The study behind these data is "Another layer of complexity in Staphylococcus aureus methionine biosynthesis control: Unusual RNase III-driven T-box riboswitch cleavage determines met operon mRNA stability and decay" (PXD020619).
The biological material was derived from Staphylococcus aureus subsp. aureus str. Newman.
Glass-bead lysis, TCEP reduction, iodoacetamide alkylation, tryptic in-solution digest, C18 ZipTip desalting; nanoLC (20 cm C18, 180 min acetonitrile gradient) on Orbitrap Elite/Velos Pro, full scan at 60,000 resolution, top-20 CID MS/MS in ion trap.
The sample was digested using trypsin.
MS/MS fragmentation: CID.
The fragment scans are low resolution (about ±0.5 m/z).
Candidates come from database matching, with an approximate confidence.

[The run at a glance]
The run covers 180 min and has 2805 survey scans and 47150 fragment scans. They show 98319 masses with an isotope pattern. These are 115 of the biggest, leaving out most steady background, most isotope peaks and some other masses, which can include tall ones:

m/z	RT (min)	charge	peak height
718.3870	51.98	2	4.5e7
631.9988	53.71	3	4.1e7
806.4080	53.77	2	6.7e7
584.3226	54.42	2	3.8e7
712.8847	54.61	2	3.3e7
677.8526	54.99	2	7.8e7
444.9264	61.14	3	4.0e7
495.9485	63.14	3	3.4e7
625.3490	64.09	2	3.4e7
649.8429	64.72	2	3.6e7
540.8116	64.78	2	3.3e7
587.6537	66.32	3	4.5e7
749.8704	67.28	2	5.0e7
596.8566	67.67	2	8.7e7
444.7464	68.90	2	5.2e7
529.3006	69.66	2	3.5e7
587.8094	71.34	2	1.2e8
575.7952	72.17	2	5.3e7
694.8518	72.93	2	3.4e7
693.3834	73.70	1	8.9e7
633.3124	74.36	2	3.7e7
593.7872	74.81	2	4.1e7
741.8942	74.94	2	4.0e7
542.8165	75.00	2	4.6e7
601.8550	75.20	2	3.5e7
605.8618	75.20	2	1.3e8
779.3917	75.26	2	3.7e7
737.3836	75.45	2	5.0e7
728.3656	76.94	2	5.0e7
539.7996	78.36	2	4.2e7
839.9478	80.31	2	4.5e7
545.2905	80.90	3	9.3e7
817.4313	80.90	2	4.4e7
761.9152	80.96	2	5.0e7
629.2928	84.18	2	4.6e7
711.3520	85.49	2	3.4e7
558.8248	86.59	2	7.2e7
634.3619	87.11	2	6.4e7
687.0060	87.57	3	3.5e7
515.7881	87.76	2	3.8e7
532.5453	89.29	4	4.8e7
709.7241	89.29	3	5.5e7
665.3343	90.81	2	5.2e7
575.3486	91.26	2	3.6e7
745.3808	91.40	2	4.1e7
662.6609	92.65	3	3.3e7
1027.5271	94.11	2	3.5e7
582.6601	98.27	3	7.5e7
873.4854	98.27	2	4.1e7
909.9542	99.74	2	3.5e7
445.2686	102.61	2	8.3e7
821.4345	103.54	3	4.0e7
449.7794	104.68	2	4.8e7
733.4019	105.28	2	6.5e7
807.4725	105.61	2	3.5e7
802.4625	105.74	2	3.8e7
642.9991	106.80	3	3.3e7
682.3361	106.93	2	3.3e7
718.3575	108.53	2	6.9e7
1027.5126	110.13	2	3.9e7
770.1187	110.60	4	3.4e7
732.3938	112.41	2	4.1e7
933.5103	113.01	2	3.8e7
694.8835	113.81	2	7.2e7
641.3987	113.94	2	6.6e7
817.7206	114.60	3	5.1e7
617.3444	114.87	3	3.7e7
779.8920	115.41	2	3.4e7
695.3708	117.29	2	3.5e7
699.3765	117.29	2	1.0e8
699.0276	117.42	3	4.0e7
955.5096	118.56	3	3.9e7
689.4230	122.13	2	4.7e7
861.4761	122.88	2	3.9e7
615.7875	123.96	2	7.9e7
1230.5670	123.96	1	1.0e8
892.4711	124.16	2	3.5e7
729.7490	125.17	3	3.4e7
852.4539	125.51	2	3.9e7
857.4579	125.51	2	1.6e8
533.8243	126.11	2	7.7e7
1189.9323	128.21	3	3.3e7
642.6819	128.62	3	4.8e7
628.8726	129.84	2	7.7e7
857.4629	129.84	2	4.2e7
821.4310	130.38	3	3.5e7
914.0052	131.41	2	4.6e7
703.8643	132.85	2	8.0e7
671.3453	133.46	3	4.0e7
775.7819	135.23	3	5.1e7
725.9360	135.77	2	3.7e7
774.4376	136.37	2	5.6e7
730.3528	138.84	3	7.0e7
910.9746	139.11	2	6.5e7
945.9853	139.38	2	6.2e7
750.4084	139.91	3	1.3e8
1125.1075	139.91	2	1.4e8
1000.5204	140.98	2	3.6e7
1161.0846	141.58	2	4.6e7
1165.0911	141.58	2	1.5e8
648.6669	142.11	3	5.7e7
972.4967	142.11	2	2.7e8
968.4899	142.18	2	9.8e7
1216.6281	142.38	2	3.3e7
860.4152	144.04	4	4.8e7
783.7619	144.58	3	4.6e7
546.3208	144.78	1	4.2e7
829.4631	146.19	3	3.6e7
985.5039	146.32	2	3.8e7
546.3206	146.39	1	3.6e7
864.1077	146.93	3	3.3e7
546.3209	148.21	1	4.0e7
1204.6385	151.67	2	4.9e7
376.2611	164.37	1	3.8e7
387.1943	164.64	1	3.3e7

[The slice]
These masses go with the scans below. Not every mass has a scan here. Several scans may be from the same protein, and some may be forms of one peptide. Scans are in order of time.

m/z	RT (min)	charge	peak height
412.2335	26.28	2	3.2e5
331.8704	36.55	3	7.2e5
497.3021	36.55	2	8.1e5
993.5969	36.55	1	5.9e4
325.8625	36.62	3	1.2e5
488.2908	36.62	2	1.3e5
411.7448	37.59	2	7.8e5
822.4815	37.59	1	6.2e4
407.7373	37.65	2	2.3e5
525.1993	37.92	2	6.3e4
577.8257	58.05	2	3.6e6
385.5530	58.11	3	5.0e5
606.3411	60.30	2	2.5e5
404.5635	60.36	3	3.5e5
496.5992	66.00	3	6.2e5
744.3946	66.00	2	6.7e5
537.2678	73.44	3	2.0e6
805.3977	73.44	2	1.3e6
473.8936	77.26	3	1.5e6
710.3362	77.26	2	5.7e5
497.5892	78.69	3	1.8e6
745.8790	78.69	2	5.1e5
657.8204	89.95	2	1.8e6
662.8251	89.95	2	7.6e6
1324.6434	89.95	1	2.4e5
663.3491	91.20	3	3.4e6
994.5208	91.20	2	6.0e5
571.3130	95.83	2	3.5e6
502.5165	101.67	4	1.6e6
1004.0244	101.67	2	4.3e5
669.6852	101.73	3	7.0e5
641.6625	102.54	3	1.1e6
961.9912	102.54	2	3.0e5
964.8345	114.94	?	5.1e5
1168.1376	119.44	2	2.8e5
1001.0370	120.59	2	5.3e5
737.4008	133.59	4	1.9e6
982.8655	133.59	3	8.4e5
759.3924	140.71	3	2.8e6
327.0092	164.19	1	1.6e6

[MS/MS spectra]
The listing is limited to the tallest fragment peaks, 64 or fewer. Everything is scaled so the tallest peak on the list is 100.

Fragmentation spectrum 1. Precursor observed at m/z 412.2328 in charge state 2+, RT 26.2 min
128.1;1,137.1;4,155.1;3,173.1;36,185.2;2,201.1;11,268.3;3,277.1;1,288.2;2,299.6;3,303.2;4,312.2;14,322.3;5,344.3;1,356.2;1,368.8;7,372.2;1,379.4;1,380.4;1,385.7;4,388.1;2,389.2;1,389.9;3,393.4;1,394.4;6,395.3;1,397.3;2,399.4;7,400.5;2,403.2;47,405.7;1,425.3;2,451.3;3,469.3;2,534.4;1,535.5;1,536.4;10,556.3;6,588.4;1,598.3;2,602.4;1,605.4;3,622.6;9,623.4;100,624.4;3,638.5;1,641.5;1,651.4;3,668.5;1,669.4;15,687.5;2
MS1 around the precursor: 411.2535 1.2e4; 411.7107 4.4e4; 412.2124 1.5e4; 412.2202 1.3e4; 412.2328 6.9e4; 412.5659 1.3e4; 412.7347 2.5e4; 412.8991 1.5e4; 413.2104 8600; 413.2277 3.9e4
Peptide call: SLSHMLK(+8.01)
How sure: 0.99
Other candidates: nothing close
Annotated peaks: 155.1 y(1), 268.3 y(2), 399.4 y(3), 536.4 y(4), 623.4 y(5), 312.2 y(5)++, 368.8 y(6)++, 201.1 b(2), 288.2 b(3), 556.3 b(5), 669.4 b(6), 605.4 y(5)-H2O, 651.4 b(6)-H2O, 173.1 a(2), 397.3 a(4), 403.2 parent-H2O++, 400.5 y(3) M+1, 624.4 y(5) M+1

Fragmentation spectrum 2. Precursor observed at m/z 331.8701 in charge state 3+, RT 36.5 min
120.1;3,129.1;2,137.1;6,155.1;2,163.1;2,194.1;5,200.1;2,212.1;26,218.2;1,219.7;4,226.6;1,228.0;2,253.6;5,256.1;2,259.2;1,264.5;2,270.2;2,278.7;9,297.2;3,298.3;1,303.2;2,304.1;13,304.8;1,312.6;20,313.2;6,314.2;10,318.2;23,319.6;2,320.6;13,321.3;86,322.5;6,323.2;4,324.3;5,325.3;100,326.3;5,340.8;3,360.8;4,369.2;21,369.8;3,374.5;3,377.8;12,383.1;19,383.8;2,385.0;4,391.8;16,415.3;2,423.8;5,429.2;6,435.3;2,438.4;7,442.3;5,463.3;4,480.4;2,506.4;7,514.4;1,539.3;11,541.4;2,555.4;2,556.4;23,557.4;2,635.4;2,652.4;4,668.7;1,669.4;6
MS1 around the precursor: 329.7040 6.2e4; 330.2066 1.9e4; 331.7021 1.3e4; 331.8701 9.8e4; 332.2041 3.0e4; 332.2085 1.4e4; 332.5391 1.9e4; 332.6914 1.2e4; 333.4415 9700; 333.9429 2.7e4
Peptide call: FR(+10.01)QNLLGK(+8.01)
How sure: 0.99
Other candidates: nothing close
Annotated peaks: 155.1 y(1), 212.1 y(2), 325.3 y(3), 438.4 y(4), 340.8 y(6)++, 423.8 y(7)++, 314.2 b(2), 442.3 b(3), 556.4 b(4), 278.7 b(4)++, 669.4 b(5), 391.8 b(6)++, 297.2 b(2)-NH3, 539.3 b(4)-NH3, 557.4 b(4) M+1

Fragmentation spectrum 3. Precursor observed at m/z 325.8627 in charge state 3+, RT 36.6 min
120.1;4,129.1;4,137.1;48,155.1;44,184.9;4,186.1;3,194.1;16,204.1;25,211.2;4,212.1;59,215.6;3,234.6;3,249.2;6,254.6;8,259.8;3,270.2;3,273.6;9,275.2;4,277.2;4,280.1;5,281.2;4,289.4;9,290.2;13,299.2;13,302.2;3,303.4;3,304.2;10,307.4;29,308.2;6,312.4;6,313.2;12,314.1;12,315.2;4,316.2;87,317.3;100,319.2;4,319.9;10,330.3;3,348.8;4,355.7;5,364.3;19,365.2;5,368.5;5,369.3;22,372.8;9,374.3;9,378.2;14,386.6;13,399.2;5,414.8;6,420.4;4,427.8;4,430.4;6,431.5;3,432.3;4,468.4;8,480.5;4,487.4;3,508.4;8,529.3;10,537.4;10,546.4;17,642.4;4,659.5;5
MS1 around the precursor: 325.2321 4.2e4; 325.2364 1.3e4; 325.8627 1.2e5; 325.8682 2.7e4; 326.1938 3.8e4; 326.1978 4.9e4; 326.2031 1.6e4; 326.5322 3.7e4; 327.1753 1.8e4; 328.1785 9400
Peptide call: FRQNLLGK
How sure: 0.99
Other candidates: nothing close
Annotated peaks: 204.1 y(2), 317.3 y(3), 430.4 y(4), 304.2 b(2), 432.3 b(3), 546.4 b(4), 273.6 b(4)++, 659.5 b(5), 386.6 b(6)++, 299.2 y(3)-H2O, 319.9 parent-H2O+++

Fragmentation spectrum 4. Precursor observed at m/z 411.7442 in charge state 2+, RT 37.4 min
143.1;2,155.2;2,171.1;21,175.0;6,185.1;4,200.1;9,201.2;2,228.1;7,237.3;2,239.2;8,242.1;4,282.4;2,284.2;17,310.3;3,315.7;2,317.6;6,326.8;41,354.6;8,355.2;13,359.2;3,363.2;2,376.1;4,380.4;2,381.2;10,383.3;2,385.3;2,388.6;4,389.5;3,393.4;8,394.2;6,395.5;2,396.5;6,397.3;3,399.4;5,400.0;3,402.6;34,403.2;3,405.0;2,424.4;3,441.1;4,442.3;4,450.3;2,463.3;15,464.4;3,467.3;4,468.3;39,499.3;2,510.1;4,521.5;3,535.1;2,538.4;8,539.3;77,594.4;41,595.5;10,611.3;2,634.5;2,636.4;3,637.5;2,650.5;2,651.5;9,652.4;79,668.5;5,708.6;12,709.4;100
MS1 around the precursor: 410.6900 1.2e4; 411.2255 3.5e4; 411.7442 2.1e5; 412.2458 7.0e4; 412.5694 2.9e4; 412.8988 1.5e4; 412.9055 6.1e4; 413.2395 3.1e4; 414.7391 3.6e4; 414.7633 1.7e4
Peptide call: IGLASPEK(+8.01)
How sure: 0.99
Other candidates: nothing close
Annotated peaks: 155.2 y(1), 381.2 y(3), 468.3 y(4), 539.3 y(5), 652.4 y(6), 326.8 y(6)++, 709.4 y(7), 171.1 b(2), 355.2 b(4), 668.5 b(7), 450.3 y(4)-H2O, 143.1 a(2), 284.2 y(2) or b(3), 402.6 parent-H2O++

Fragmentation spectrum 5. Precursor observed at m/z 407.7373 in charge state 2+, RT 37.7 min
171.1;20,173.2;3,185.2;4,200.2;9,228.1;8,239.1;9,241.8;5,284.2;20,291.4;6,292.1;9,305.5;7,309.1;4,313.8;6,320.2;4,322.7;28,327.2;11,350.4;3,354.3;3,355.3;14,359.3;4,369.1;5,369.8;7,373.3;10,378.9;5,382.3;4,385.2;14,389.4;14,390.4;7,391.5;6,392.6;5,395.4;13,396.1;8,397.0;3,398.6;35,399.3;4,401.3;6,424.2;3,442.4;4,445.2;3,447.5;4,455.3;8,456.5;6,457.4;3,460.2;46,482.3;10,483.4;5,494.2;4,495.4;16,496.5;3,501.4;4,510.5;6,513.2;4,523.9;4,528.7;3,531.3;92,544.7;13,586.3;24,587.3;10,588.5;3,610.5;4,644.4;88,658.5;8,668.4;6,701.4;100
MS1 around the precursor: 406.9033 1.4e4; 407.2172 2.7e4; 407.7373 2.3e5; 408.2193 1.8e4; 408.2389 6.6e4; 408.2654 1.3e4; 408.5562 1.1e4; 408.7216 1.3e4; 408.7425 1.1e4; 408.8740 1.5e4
Against scan 4, this peptide measures about 8.01 Da lighter. The peaks in common include that scan's b(2), b(4) and b(7). Moved by the same mass, divided by the ion's charge: scan 4's y(3) to 373.3, y(4) to 460.2, y(5) to 531.3, y(6) to 644.4, y(6)++ to 322.7.
Peptide call: IGLASPEK
How sure: 0.99
Other candidates: nothing close
Annotated peaks: 373.3 y(3), 460.2 y(4), 531.3 y(5), 644.4 y(6), 322.7 y(6)++, 701.4 y(7), 171.1 b(2), 284.2 b(3), 355.3 b(4), 668.4 b(7), 424.2 b(5)-H2O, 327.2 a(4), 398.6 parent-H2O++

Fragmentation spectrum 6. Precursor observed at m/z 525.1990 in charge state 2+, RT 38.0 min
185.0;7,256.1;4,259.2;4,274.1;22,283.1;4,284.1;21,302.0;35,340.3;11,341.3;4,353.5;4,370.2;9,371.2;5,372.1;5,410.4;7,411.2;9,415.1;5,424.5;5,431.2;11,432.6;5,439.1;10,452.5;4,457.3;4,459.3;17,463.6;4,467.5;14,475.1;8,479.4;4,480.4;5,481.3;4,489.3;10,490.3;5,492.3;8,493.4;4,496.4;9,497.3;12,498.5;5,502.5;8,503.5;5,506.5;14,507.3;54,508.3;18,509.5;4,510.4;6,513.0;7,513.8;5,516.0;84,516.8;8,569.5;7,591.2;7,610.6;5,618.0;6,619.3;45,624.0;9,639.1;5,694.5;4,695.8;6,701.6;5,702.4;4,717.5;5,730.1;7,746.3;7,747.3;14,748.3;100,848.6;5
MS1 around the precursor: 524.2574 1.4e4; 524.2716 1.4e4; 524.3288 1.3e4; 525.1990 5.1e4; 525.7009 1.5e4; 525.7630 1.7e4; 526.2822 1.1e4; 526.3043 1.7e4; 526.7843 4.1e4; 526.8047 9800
Peptide call: DWEC(+57.02)SC(+57.02)GK(+8.01)
How sure: 0.99
Other candidates: nothing close
Annotated peaks: 372.1 y(3), 459.3 y(4), 619.3 y(5), 748.3 y(6), 302.0 b(2), 431.2 b(3), 591.2 b(4), 284.1 b(2)-H2O, 274.1 a(2), 516.0 parent-H2O++

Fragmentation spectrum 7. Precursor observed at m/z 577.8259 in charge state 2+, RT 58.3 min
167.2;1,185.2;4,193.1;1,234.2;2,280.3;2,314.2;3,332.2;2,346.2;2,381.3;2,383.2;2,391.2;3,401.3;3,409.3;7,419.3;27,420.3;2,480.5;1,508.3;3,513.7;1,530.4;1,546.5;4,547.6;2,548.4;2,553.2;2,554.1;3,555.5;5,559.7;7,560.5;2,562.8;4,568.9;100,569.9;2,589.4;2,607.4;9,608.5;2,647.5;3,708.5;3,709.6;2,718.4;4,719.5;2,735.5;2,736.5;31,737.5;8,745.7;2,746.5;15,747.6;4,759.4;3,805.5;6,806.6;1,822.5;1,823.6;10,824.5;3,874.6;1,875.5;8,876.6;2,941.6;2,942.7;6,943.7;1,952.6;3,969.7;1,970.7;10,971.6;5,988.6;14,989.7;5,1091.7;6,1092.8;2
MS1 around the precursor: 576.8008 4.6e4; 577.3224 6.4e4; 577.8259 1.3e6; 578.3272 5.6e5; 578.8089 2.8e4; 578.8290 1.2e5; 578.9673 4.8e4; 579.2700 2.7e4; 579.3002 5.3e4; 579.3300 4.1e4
Peptide call: R(+10.01)LEVVESFR(+10.01)
How sure: 0.99
Other candidates: nothing close
Annotated peaks: 185.2 y(1), 332.2 y(2), 419.3 y(3), 647.5 y(5), 746.5 y(6), 875.5 y(7), 988.6 y(8), 409.3 b(3), 508.3 b(4), 607.4 b(5), 736.5 b(6), 823.6 b(7), 970.7 b(8), 314.2 y(2)-H2O, 401.3 y(3)-H2O, 391.2 b(3)-H2O, 589.4 b(5)-H2O, 805.5 b(7)-H2O, 952.6 b(8)-H2O, 708.5 a(6), 942.7 a(8), 568.9 parent-H2O++, 420.3 y(3) M+1, 608.5 b(5) M+1, 737.5 b(6) M+1, 747.6 y(6) M+1, 806.6 b(7)-H2O M+1, 824.5 b(7) M+1, 876.6 y(7) M+1, 989.7 y(8) M+1

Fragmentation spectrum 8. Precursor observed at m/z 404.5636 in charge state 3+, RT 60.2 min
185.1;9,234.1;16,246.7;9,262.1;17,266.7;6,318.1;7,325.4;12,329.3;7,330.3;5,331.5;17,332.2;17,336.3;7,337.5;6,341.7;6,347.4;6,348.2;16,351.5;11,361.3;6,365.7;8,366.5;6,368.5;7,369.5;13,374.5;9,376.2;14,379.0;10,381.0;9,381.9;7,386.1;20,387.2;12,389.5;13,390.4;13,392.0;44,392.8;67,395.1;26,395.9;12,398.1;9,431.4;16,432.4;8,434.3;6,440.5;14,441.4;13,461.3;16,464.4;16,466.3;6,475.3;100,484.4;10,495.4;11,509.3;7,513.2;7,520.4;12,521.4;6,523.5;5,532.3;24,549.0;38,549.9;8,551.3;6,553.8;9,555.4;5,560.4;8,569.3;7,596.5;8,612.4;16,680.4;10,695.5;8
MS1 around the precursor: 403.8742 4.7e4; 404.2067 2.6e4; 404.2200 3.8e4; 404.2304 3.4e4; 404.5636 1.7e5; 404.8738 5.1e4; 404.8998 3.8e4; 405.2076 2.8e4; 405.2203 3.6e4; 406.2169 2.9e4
Peptide call: K(+8.01)TLLSEAEFR(+10.01)
How sure: 0.99
Other candidates: nothing close
Annotated peaks: 185.1 y(1), 461.3 y(3), 532.3 y(4), 331.5 y(5)++, 431.4 y(7)++, 464.4 b(4), 551.3 b(5), 680.4 b(6), 376.2 b(7)++

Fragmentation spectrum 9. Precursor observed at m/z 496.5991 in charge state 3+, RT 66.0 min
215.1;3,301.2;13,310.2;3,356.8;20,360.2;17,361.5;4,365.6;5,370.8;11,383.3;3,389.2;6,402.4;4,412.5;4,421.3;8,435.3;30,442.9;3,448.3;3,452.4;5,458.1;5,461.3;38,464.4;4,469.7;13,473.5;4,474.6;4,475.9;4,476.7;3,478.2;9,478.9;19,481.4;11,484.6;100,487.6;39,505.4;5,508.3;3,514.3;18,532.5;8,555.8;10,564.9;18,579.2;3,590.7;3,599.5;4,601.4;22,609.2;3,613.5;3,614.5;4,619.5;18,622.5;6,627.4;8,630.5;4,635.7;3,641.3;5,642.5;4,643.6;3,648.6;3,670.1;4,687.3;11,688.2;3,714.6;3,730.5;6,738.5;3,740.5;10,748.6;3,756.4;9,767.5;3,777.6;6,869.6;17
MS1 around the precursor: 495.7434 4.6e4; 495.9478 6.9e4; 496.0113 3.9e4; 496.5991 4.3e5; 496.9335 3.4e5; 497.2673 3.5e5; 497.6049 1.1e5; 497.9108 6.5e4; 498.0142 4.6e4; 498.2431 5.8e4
Peptide call: LLRDELESATGQR
How sure: 0.99
Other candidates: nothing close
Annotated peaks: 360.2 y(3), 461.3 y(4), 532.5 y(5), 619.5 y(6), 310.2 y(6)++, 748.6 y(7), 383.3 b(3), 627.4 b(5), 740.5 b(6), 370.8 b(6)++, 869.6 b(7), 435.3 b(7)++, 478.9 b(8)++, 564.9 b(10)++, 601.4 y(6)-H2O, 481.4 b(4)-NH3, 555.8 b(10)-H2O++, 514.3 b(9)++ or y(5)-H2O

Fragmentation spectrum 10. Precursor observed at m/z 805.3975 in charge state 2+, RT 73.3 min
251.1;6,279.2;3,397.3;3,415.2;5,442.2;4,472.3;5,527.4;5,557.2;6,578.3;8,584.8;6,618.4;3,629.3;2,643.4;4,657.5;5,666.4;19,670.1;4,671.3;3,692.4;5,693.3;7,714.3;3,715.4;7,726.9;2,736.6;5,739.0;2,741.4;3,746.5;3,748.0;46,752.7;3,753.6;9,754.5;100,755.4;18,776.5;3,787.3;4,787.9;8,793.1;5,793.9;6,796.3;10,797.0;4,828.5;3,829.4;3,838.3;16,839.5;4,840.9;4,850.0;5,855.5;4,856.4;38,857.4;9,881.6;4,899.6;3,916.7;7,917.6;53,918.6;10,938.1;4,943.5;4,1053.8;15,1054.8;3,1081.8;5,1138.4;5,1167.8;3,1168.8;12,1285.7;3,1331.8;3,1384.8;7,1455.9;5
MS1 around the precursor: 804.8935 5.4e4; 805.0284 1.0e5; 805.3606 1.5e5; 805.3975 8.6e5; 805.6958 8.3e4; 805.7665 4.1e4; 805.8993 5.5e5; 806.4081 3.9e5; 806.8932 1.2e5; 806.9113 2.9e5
Peptide call: DYYDK(+8.01)YPGQFVAK(+8.01)
How sure: 0.99
Other candidates: nothing close
Annotated peaks: 472.3 y(4), 657.5 y(6), 754.5 y(7), 917.6 y(8), 1053.8 y(9), 527.4 y(9)++, 1168.8 y(10), 1331.8 y(11), 666.4 y(11)++, 748.0 y(12)++, 279.2 b(2), 442.2 b(3), 557.2 b(4), 693.3 b(5), 856.4 b(6), 1285.7 b(10), 1384.8 b(11), 1455.9 b(12), 899.6 y(8)-H2O, 251.1 a(2), 828.5 a(6), 796.3 parent-H2O++, 755.4 y(7) M+1, 857.4 b(6) M+1, 918.6 y(8) M+1, 1054.8 y(9) M+1

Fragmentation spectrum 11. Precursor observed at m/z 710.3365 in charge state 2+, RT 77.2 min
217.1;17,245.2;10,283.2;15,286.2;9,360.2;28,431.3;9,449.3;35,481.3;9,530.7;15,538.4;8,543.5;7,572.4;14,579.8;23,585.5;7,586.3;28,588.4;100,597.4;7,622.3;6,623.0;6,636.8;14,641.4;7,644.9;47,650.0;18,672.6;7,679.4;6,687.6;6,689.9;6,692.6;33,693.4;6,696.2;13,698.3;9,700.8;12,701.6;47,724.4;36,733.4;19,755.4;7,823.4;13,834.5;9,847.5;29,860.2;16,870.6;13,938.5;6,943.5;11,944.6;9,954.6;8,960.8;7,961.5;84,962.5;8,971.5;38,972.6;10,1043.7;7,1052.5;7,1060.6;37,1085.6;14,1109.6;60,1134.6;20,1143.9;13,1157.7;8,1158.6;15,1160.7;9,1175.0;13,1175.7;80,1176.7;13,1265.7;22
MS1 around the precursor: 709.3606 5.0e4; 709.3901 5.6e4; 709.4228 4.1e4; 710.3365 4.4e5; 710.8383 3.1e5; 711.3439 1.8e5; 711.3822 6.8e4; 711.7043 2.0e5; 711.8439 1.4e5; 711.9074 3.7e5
Peptide call: MIDVNNFHYMK(+8.01)
How sure: 0.99
Other candidates: nothing close
Annotated peaks: 286.2 y(2), 449.3 y(3), 586.3 y(4), 733.4 y(5), 847.5 y(6), 961.5 y(7), 481.3 y(7)++, 1060.6 y(8), 1175.7 y(9), 588.4 y(9)++, 644.9 y(10)++, 245.2 b(2), 360.2 b(3), 834.5 b(7), 971.5 b(8), 1134.6 b(9), 1265.7 b(10), 1157.7 y(9)-H2O, 1158.6 y(9)-NH3, 954.6 b(8)-NH3, 217.1 a(2), 431.3 a(4) or y(3)-H2O, 943.5 a(8) or y(7)-H2O, 701.6 parent-H2O++, 962.5 y(7) M+1, 972.6 b(8) M+1, 1176.7 y(9) M+1

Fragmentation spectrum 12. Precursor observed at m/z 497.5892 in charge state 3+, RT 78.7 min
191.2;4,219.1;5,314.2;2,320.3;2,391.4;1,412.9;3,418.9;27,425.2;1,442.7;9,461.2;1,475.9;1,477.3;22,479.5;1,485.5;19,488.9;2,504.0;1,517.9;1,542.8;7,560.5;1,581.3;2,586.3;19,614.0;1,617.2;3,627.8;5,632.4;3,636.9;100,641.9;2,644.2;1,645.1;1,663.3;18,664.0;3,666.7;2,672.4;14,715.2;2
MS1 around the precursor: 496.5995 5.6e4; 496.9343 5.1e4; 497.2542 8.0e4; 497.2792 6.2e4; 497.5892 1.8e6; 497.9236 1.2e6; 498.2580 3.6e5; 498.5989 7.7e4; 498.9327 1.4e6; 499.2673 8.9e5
Peptide call: FATSDLNDLYR(+10.01)R(+10.01)
How sure: 0.99
Other candidates: nothing close
Annotated peaks: 314.2 y(4)++, 485.5 y(7)++, 542.8 y(8)++, 586.3 y(9)++, 636.9 y(10)++, 672.4 y(11)++, 219.1 b(2), 663.3 y(11)-H2O++, 191.2 a(2)

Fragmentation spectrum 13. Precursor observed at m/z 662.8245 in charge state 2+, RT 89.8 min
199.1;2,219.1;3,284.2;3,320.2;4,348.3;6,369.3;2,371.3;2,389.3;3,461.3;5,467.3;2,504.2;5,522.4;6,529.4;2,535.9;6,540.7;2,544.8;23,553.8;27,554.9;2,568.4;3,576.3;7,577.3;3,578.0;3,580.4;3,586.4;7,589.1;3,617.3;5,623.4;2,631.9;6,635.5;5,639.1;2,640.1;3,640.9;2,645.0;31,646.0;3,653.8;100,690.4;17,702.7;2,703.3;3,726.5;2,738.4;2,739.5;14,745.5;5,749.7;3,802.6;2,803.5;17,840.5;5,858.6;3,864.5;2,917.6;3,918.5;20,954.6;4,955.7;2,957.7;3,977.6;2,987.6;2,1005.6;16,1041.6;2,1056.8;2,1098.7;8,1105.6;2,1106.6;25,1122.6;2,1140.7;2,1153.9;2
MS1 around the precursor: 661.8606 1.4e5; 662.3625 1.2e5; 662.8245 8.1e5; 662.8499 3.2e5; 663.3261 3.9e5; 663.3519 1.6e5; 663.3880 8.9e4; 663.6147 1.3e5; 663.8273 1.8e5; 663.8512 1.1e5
Peptide call: FATSDLNDLYR(+10.01)
How sure: 0.99
Other candidates: nothing close
Annotated peaks: 348.3 y(2), 461.3 y(3), 576.3 y(4), 690.4 y(5), 803.5 y(6), 918.5 y(7), 1005.6 y(8), 1106.6 y(9), 553.8 y(9)++, 219.1 b(2), 320.2 b(3), 864.5 b(8), 977.6 b(9), 544.8 y(9)-H2O++, 389.3 b(4)-H2O, 504.2 b(5)-H2O, 617.3 b(6)-H2O, 1122.6 b(10)-H2O, 653.8 parent-H2O++, 577.3 y(4) M+1

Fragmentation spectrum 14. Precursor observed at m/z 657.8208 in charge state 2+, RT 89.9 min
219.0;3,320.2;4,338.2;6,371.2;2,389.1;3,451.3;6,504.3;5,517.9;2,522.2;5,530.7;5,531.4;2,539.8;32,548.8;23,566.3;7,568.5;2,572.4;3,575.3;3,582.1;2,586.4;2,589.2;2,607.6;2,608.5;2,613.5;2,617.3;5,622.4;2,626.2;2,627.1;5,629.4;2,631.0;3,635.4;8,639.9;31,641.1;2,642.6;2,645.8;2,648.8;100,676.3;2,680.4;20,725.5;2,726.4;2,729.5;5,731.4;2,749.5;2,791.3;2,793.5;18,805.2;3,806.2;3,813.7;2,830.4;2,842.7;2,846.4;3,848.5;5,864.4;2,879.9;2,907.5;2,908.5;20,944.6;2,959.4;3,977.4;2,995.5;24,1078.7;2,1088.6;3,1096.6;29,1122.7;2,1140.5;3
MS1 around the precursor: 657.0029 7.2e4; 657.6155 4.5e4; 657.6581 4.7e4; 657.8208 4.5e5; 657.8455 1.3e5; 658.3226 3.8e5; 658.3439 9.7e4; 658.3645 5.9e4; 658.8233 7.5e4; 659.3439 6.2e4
Relative to scan 13, the neutral mass is about 10.01 Da lighter. Shared peaks include scan 13's b(2) and b(8). Shifted by that mass: that scan's y(2) to 338.2, y(3) to 451.3, y(4) to 566.3, y(5) to 680.4, y(6) to 793.5.
Peptide call: FATSDLNDLYR
How sure: 0.99
Other candidates: nothing close
Annotated peaks: 338.2 y(2), 451.3 y(3), 566.3 y(4), 680.4 y(5), 793.5 y(6), 908.5 y(7), 995.5 y(8), 1096.6 y(9), 548.8 y(9)++, 219.0 b(2), 522.2 b(5), 635.4 b(6), 864.4 b(8), 1140.5 b(10), 539.8 y(9)-H2O++, 504.3 b(5)-H2O, 617.3 b(6)-H2O, 731.4 b(7)-H2O, 846.4 b(8)-H2O, 1122.7 b(10)-H2O, 648.8 parent-H2O++

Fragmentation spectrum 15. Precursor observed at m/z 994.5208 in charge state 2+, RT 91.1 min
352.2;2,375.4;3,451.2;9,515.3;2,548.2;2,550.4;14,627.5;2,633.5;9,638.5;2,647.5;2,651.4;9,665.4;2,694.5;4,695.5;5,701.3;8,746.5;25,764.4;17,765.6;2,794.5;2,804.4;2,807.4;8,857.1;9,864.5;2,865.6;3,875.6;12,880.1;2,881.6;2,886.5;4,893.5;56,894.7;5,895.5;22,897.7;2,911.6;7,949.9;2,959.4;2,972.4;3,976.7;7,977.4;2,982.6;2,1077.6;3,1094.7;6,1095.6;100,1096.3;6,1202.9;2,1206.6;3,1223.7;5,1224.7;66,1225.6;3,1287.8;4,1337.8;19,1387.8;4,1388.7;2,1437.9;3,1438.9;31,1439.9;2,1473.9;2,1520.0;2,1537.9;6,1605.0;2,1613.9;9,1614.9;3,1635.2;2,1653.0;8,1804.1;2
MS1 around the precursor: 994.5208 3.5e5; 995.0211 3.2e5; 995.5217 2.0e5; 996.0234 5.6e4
Peptide call: VVHDVTIEPSPIWMQAR(+10.01)
How sure: 0.99
Other candidates: nothing close
Annotated peaks: 515.3 y(4), 701.3 y(5), 911.6 y(7), 1095.6 y(9), 1224.7 y(10), 1337.8 y(11), 1438.9 y(12), 1537.9 y(13), 1653.0 y(14), 895.5 y(15)++, 451.2 b(4), 550.4 b(5), 651.4 b(6), 764.4 b(7), 1287.8 b(12), 1473.9 b(13), 1605.0 b(14), 1804.1 b(16), 1206.6 y(10)-H2O, 886.5 y(15)-H2O++, 633.5 b(6)-H2O, 746.5 b(7)-H2O, 875.6 b(8)-H2O, 972.4 b(9)-H2O, 865.6 a(8), 893.5 b(8) or y(7)-H2O, 1225.6 y(10) M+1, 1439.9 y(12) M+1

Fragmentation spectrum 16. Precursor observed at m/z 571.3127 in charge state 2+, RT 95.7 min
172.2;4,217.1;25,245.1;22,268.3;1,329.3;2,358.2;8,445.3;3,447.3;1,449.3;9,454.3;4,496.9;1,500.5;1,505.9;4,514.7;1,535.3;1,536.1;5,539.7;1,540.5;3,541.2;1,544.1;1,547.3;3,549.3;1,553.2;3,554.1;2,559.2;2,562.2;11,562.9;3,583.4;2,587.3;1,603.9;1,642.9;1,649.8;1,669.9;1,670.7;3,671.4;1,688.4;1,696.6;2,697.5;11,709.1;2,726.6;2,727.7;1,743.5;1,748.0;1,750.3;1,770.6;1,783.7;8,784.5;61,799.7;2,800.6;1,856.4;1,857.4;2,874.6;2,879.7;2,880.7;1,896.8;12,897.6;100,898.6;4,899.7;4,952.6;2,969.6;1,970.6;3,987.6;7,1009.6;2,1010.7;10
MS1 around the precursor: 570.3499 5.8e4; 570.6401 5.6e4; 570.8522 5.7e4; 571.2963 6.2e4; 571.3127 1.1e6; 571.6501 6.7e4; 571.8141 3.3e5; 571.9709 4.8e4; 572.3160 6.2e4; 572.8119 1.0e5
Peptide call: MLISNEWLK(+8.01)
How sure: 0.99
Other candidates: nothing close
Annotated peaks: 454.3 y(3), 583.4 y(4), 697.5 y(5), 784.5 y(6), 897.6 y(7), 449.3 y(7)++, 1010.7 y(8), 505.9 y(8)++, 245.1 b(2), 358.2 b(3), 445.3 b(4), 874.6 b(7), 987.6 b(8), 970.6 b(8)-NH3, 217.1 a(2), 562.2 parent-H2O++, 898.6 y(7) M+1

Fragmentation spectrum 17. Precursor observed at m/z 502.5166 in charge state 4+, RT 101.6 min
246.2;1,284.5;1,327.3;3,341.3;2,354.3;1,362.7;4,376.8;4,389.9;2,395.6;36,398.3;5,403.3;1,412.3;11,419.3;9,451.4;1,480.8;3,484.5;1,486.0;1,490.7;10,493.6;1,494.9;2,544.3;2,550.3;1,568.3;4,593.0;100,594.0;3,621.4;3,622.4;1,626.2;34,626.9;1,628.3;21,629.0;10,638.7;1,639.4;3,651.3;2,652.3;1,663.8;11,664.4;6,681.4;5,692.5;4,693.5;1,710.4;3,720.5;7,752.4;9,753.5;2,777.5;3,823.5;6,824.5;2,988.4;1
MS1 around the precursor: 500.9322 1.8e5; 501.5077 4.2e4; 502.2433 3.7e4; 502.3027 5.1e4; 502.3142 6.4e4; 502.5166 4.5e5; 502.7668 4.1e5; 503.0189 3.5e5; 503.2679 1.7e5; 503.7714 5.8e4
Peptide call: MGHIELAAPVSHIWYFK(+8.01)
How sure: 0.99
Other candidates: nothing close
Annotated peaks: 651.3 y(4), 544.3 y(8)++, 593.0 y(9)++, 395.6 y(9)+++, 628.3 y(10)++, 419.3 y(10)+++, 663.8 y(11)++, 720.5 y(12)++, 480.8 y(12)+++, 626.2 y(16)+++, 568.3 b(5), 681.4 b(6), 752.4 b(7), 376.8 b(7)++, 823.5 b(8), 412.3 b(8)++, 652.3 y(4) M+1, 753.5 b(7) M+1, 824.5 b(8) M+1

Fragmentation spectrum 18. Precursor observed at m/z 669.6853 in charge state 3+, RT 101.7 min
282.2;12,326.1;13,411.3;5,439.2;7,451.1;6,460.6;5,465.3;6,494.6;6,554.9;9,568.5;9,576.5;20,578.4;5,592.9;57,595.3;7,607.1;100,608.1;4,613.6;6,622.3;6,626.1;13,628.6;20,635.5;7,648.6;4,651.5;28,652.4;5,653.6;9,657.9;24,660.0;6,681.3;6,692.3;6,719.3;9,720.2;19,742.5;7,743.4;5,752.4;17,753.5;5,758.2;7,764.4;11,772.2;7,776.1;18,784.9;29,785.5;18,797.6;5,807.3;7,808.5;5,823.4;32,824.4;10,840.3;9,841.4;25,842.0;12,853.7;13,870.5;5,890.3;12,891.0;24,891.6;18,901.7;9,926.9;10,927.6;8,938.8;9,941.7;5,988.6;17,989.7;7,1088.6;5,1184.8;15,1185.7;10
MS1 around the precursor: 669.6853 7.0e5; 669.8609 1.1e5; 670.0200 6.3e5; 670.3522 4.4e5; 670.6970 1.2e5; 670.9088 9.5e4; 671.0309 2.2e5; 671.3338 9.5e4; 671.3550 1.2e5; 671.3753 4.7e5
The same neutral mass as scan 17, in a different charge state and at about the same time. Recurring here: that scan's b(6), b(7), b(8), y(4), y(9)++, y(10)++ and y(16)+++.
Peptide call: MGHIELAAPVSHIWYFK(+8.01)
How sure: 0.99
Other candidates: nothing close
Annotated peaks: 465.3 y(3), 651.5 y(4), 764.4 y(5), 988.6 y(7), 1184.8 y(9), 592.9 y(9)++, 628.6 y(10)++, 784.9 y(13)++, 841.4 y(14)++, 607.1 y(15)+++, 938.8 y(16)++, 626.1 y(16)+++, 326.1 b(3), 439.2 b(4), 681.3 b(6), 752.4 b(7), 823.4 b(8), 622.3 b(12)++, 772.2 b(14)++, 853.7 b(15)++, 926.9 b(16)++, 776.1 y(13)-H2O++, 1088.6 b(11)-H2O, 411.3 a(4), 901.7 y(6) or y(15)-NH3++, 652.4 y(4) M+1, 753.5 b(7) M+1, 824.4 b(8) M+1, 989.7 y(7) M+1, 1185.7 y(9) M+1

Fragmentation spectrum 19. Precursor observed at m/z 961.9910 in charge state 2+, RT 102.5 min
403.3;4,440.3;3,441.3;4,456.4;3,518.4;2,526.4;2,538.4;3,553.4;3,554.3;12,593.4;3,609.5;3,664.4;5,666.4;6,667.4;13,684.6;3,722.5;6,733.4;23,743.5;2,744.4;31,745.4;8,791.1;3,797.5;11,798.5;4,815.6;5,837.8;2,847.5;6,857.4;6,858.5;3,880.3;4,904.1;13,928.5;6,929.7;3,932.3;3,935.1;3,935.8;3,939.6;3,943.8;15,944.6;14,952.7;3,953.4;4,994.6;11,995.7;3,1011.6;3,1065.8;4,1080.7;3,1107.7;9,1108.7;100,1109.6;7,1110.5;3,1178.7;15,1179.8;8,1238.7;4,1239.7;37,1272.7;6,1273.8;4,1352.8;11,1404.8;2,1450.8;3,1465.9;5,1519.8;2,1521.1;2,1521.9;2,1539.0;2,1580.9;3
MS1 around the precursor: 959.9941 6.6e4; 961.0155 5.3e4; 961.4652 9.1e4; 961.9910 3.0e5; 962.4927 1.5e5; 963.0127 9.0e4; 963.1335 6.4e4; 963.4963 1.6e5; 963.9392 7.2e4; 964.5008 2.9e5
Peptide call: QTIDLLMPMSEAHASLR(+10.01)
How sure: 0.99
Other candidates: nothing close
Annotated peaks: 456.4 y(4), 593.4 y(5), 664.4 y(6), 1011.6 y(9), 1108.7 y(10), 1239.7 y(11), 1352.8 y(12), 1465.9 y(13), 733.4 y(13)++, 1580.9 y(14), 791.1 y(14)++, 847.5 y(15)++, 684.6 b(6), 815.6 b(7), 994.6 y(9)-NH3, 440.3 b(4)-H2O, 441.3 b(4)-NH3, 553.4 b(5)-H2O, 554.3 b(5)-NH3, 666.4 b(6)-H2O, 667.4 b(6)-NH3, 797.5 b(7)-H2O, 1450.8 b(13)-NH3, 995.7 y(9)-NH3 M+1, 1109.6 y(10) M+1

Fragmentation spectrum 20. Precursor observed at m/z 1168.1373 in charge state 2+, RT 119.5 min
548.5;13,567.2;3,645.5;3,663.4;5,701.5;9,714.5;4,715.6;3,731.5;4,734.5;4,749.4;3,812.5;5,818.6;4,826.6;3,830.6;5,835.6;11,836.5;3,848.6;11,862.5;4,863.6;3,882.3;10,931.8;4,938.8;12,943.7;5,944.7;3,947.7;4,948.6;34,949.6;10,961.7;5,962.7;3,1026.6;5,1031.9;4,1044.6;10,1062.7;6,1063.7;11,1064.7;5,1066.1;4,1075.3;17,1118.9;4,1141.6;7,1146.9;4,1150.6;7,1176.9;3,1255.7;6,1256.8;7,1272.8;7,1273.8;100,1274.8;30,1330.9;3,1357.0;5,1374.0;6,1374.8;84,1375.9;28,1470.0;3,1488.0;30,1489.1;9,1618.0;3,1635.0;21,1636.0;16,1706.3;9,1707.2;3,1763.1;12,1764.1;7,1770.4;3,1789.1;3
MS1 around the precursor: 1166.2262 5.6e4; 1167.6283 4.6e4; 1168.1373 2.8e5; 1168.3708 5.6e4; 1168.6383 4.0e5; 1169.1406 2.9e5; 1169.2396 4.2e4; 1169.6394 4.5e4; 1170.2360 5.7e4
Peptide call: VSSGELGAFITPIDITADK(+8.01)INR(+10.01)
How sure: 0.99
Other candidates: nothing close
Annotated peaks: 548.5 y(4), 663.4 y(5), 734.5 y(6), 835.6 y(7), 948.6 y(8), 1063.7 y(9), 1176.9 y(10), 1273.8 y(11), 1374.8 y(12), 1488.0 y(13), 1635.0 y(14), 1763.1 y(16), 882.3 y(16)++, 938.8 y(17)++, 1075.3 y(20)++, 1118.9 y(21)++, 701.5 b(8), 848.6 b(9), 961.7 b(10), 1062.7 b(11), 1272.8 b(13), 645.5 y(5)-H2O, 818.6 y(7)-NH3, 1256.8 y(11)-NH3, 1357.0 y(12)-H2O, 1470.0 y(13)-H2O, 1618.0 y(14)-NH3, 830.6 b(9)-H2O, 943.7 b(10)-H2O, 1044.6 b(11)-H2O, 1141.6 b(12)-H2O, 836.5 y(7) M+1, 944.7 b(10)-H2O M+1, 949.6 y(8) M+1, 962.7 b(10) M+1, 1064.7 y(9) M+1, 1274.8 y(11) M+1, 1375.9 y(12) M+1, 1489.1 y(13) M+1, 1636.0 y(14) M+1, 1764.1 y(16) M+1

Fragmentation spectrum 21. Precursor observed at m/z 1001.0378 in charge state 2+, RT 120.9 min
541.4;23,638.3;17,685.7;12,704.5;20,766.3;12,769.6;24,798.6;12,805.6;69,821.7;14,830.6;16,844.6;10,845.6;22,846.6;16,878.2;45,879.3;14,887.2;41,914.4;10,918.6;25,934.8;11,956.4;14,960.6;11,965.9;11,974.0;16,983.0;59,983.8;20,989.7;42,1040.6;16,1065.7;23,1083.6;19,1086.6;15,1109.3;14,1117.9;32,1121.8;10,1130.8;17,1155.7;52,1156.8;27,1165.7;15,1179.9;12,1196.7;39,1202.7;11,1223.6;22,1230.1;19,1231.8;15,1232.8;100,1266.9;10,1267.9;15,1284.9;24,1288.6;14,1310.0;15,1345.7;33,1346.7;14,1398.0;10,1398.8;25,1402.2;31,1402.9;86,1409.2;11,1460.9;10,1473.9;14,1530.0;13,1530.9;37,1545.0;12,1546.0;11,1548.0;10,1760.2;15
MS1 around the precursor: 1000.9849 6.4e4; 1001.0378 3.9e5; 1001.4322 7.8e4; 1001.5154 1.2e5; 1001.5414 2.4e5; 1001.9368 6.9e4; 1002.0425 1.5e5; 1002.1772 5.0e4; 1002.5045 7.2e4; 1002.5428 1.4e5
Peptide call: EVLEGAGLDQAITYSLVSK(+8.01)
How sure: 0.99
Other candidates: nothing close
Annotated peaks: 541.4 y(5), 704.5 y(6), 805.6 y(7), 918.6 y(8), 989.7 y(9), 1117.9 y(10), 1232.8 y(11), 1345.7 y(12), 1402.9 y(13), 1473.9 y(14), 1530.9 y(15), 766.3 y(15)++, 830.6 y(16)++, 887.2 y(17)++, 769.6 b(8), 1083.6 b(11), 1196.7 b(12), 1460.9 b(14), 1548.0 b(15), 1760.2 b(17), 878.2 y(17)-H2O++, 1065.7 b(11)-H2O, 1346.7 y(12) M+1

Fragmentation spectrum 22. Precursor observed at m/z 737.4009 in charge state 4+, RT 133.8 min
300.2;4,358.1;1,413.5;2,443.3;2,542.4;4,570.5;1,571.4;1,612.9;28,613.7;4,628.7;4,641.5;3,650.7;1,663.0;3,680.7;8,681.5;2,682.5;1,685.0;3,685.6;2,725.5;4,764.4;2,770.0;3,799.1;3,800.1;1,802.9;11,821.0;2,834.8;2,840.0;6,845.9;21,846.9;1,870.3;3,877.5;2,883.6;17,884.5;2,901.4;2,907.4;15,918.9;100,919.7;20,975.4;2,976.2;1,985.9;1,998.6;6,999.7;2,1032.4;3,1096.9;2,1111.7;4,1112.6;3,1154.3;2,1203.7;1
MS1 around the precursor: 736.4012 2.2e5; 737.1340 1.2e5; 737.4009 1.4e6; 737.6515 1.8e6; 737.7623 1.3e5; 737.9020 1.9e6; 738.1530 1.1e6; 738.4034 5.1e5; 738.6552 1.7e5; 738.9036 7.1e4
Peptide call: DIALEVDQNIPAADLLSTIHAHGGNILK(+8.01)
How sure: 0.90
Other candidates: nothing close
Annotated peaks: 685.0 y(13)++, 834.8 y(16)++, 870.3 y(17)++, 918.9 y(18)++, 612.9 y(18)+++, 975.4 y(19)++, 1032.4 y(20)++, 802.9 y(23)+++, 845.9 y(24)+++, 883.6 y(25)+++, 300.2 b(3), 542.4 b(5), 641.5 b(6), 998.6 b(9), 1111.7 b(10), 999.7 b(9) M+1, 1112.6 b(10) M+1

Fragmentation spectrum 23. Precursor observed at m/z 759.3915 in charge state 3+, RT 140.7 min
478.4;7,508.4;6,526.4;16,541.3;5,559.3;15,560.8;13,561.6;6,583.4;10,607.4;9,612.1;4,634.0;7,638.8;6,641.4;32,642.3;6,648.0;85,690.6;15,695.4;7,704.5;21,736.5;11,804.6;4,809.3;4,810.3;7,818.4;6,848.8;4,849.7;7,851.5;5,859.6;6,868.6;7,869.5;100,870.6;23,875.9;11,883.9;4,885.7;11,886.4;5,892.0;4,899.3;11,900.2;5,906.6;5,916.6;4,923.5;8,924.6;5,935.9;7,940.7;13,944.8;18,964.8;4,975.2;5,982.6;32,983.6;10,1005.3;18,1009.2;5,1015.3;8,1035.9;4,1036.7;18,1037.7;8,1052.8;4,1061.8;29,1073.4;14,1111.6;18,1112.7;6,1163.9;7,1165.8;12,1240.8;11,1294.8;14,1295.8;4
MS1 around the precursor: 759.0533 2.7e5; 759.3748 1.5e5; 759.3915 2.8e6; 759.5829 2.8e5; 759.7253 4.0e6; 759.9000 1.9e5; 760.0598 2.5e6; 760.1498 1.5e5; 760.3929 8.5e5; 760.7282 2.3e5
Peptide call: MGAEGIK(+8.01)DLLEEIDLDEELK(+8.01)
How sure: 0.99
Other candidates: nothing close
Annotated peaks: 526.4 y(4), 641.4 y(5), 869.5 y(7), 982.6 y(8), 1111.6 y(9), 1240.8 y(10), 859.6 y(14)++, 944.8 y(16)++, 1009.2 y(17)++, 1073.4 y(19)++, 559.3 b(6), 695.4 b(7), 923.5 b(9), 1036.7 b(10), 1165.8 b(11), 583.4 b(11)++, 1294.8 b(12), 648.0 b(12)++, 704.5 b(13)++, 875.9 b(16)++, 940.7 b(17)++, 1005.3 b(18)++, 1061.8 b(19)++, 508.4 y(4)-H2O, 736.5 y(6)-H2O, 541.3 b(6)-H2O, 906.6 b(9)-NH3, 642.3 y(5) M+1, 870.6 y(7) M+1, 924.6 b(9) M+1, 983.6 y(8) M+1, 1037.7 b(10) M+1, 1112.7 y(9) M+1, 1295.8 b(12) M+1

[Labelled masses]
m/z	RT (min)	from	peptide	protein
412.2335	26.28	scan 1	SLSHMLK(+8.01)	rpoC
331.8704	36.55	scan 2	FR(+10.01)QNLLGK(+8.01)	rpoC
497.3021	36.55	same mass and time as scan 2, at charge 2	FR(+10.01)QNLLGK(+8.01)	rpoC
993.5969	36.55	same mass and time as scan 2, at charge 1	FR(+10.01)QNLLGK(+8.01)	rpoC
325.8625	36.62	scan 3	FRQNLLGK	rpoC
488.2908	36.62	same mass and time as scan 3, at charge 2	FRQNLLGK	rpoC
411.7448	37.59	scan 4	IGLASPEK(+8.01)	rpoC
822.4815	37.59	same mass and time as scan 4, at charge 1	IGLASPEK(+8.01)	rpoC
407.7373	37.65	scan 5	IGLASPEK	rpoC
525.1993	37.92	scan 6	DWEC(+57.02)SC(+57.02)GK(+8.01)	rpoC
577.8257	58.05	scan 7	R(+10.01)LEVVESFR(+10.01)	rpoC
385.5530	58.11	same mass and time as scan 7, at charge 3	R(+10.01)LEVVESFR(+10.01)	rpoC
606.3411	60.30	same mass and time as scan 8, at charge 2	K(+8.01)TLLSEAEFR(+10.01)	rpoC
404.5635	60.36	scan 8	K(+8.01)TLLSEAEFR(+10.01)	rpoC
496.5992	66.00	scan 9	LLRDELESATGQR	rpoC
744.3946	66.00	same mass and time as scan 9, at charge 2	LLRDELESATGQR	rpoC
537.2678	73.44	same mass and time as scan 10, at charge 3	DYYDK(+8.01)YPGQFVAK(+8.01)	rpoC
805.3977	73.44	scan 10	DYYDK(+8.01)YPGQFVAK(+8.01)	rpoC
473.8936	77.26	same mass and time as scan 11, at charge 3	MIDVNNFHYMK(+8.01)	rpoC
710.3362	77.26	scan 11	MIDVNNFHYMK(+8.01)	rpoC
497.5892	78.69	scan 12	FATSDLNDLYR(+10.01)R(+10.01)	rpoC
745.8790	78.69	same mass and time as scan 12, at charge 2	FATSDLNDLYR(+10.01)R(+10.01)	rpoC
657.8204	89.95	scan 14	FATSDLNDLYR	rpoC
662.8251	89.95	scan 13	FATSDLNDLYR(+10.01)	rpoC
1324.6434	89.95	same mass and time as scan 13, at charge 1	FATSDLNDLYR(+10.01)	rpoC
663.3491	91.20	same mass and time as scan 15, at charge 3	VVHDVTIEPSPIWMQAR(+10.01)	pheT
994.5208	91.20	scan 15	VVHDVTIEPSPIWMQAR(+10.01)	pheT
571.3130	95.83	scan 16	MLISNEWLK(+8.01)	pheT
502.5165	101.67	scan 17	MGHIELAAPVSHIWYFK(+8.01)	rpoC
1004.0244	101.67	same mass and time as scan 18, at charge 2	MGHIELAAPVSHIWYFK(+8.01)	rpoC
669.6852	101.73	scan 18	MGHIELAAPVSHIWYFK(+8.01)	rpoC
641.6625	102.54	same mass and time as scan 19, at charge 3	QTIDLLMPMSEAHASLR(+10.01)	pheT
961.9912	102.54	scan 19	QTIDLLMPMSEAHASLR(+10.01)	pheT
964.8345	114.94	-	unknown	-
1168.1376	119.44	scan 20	VSSGELGAFITPIDITADK(+8.01)INR(+10.01)	pheT
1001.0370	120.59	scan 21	EVLEGAGLDQAITYSLVSK(+8.01)	pheT
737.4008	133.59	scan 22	DIALEVDQNIPAADLLSTIHAHGGNILK(+8.01)	pheT
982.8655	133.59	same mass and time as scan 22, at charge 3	DIALEVDQNIPAADLLSTIHAHGGNILK(+8.01)	pheT
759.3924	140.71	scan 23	MGAEGIK(+8.01)DLLEEIDLDEELK(+8.01)	rpoC
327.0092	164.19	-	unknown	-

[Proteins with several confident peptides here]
- Scans 1, 2, 3, 4, 5, 6, 7, 8, 9, 10, 11, 12, 13, 14, 17, 18 and 23: 13 peptides of DNA-directed RNA polymerase subunit beta' (rpoC, P60284). These scans cover residues 1-19, 57-64, 92-108, 147-202, 209-217, 249-260, 315-321 and 327-334 of its 1207 residues.
- Scans 15, 16, 19, 20, 21 and 22: 6 peptides of Phenylalanine--tRNA ligase beta subunit (pheT, P67040). These scans cover residues 1-9, 228-244, 401-422, 508-526, 538-554 and 716-743 of its 800 residues.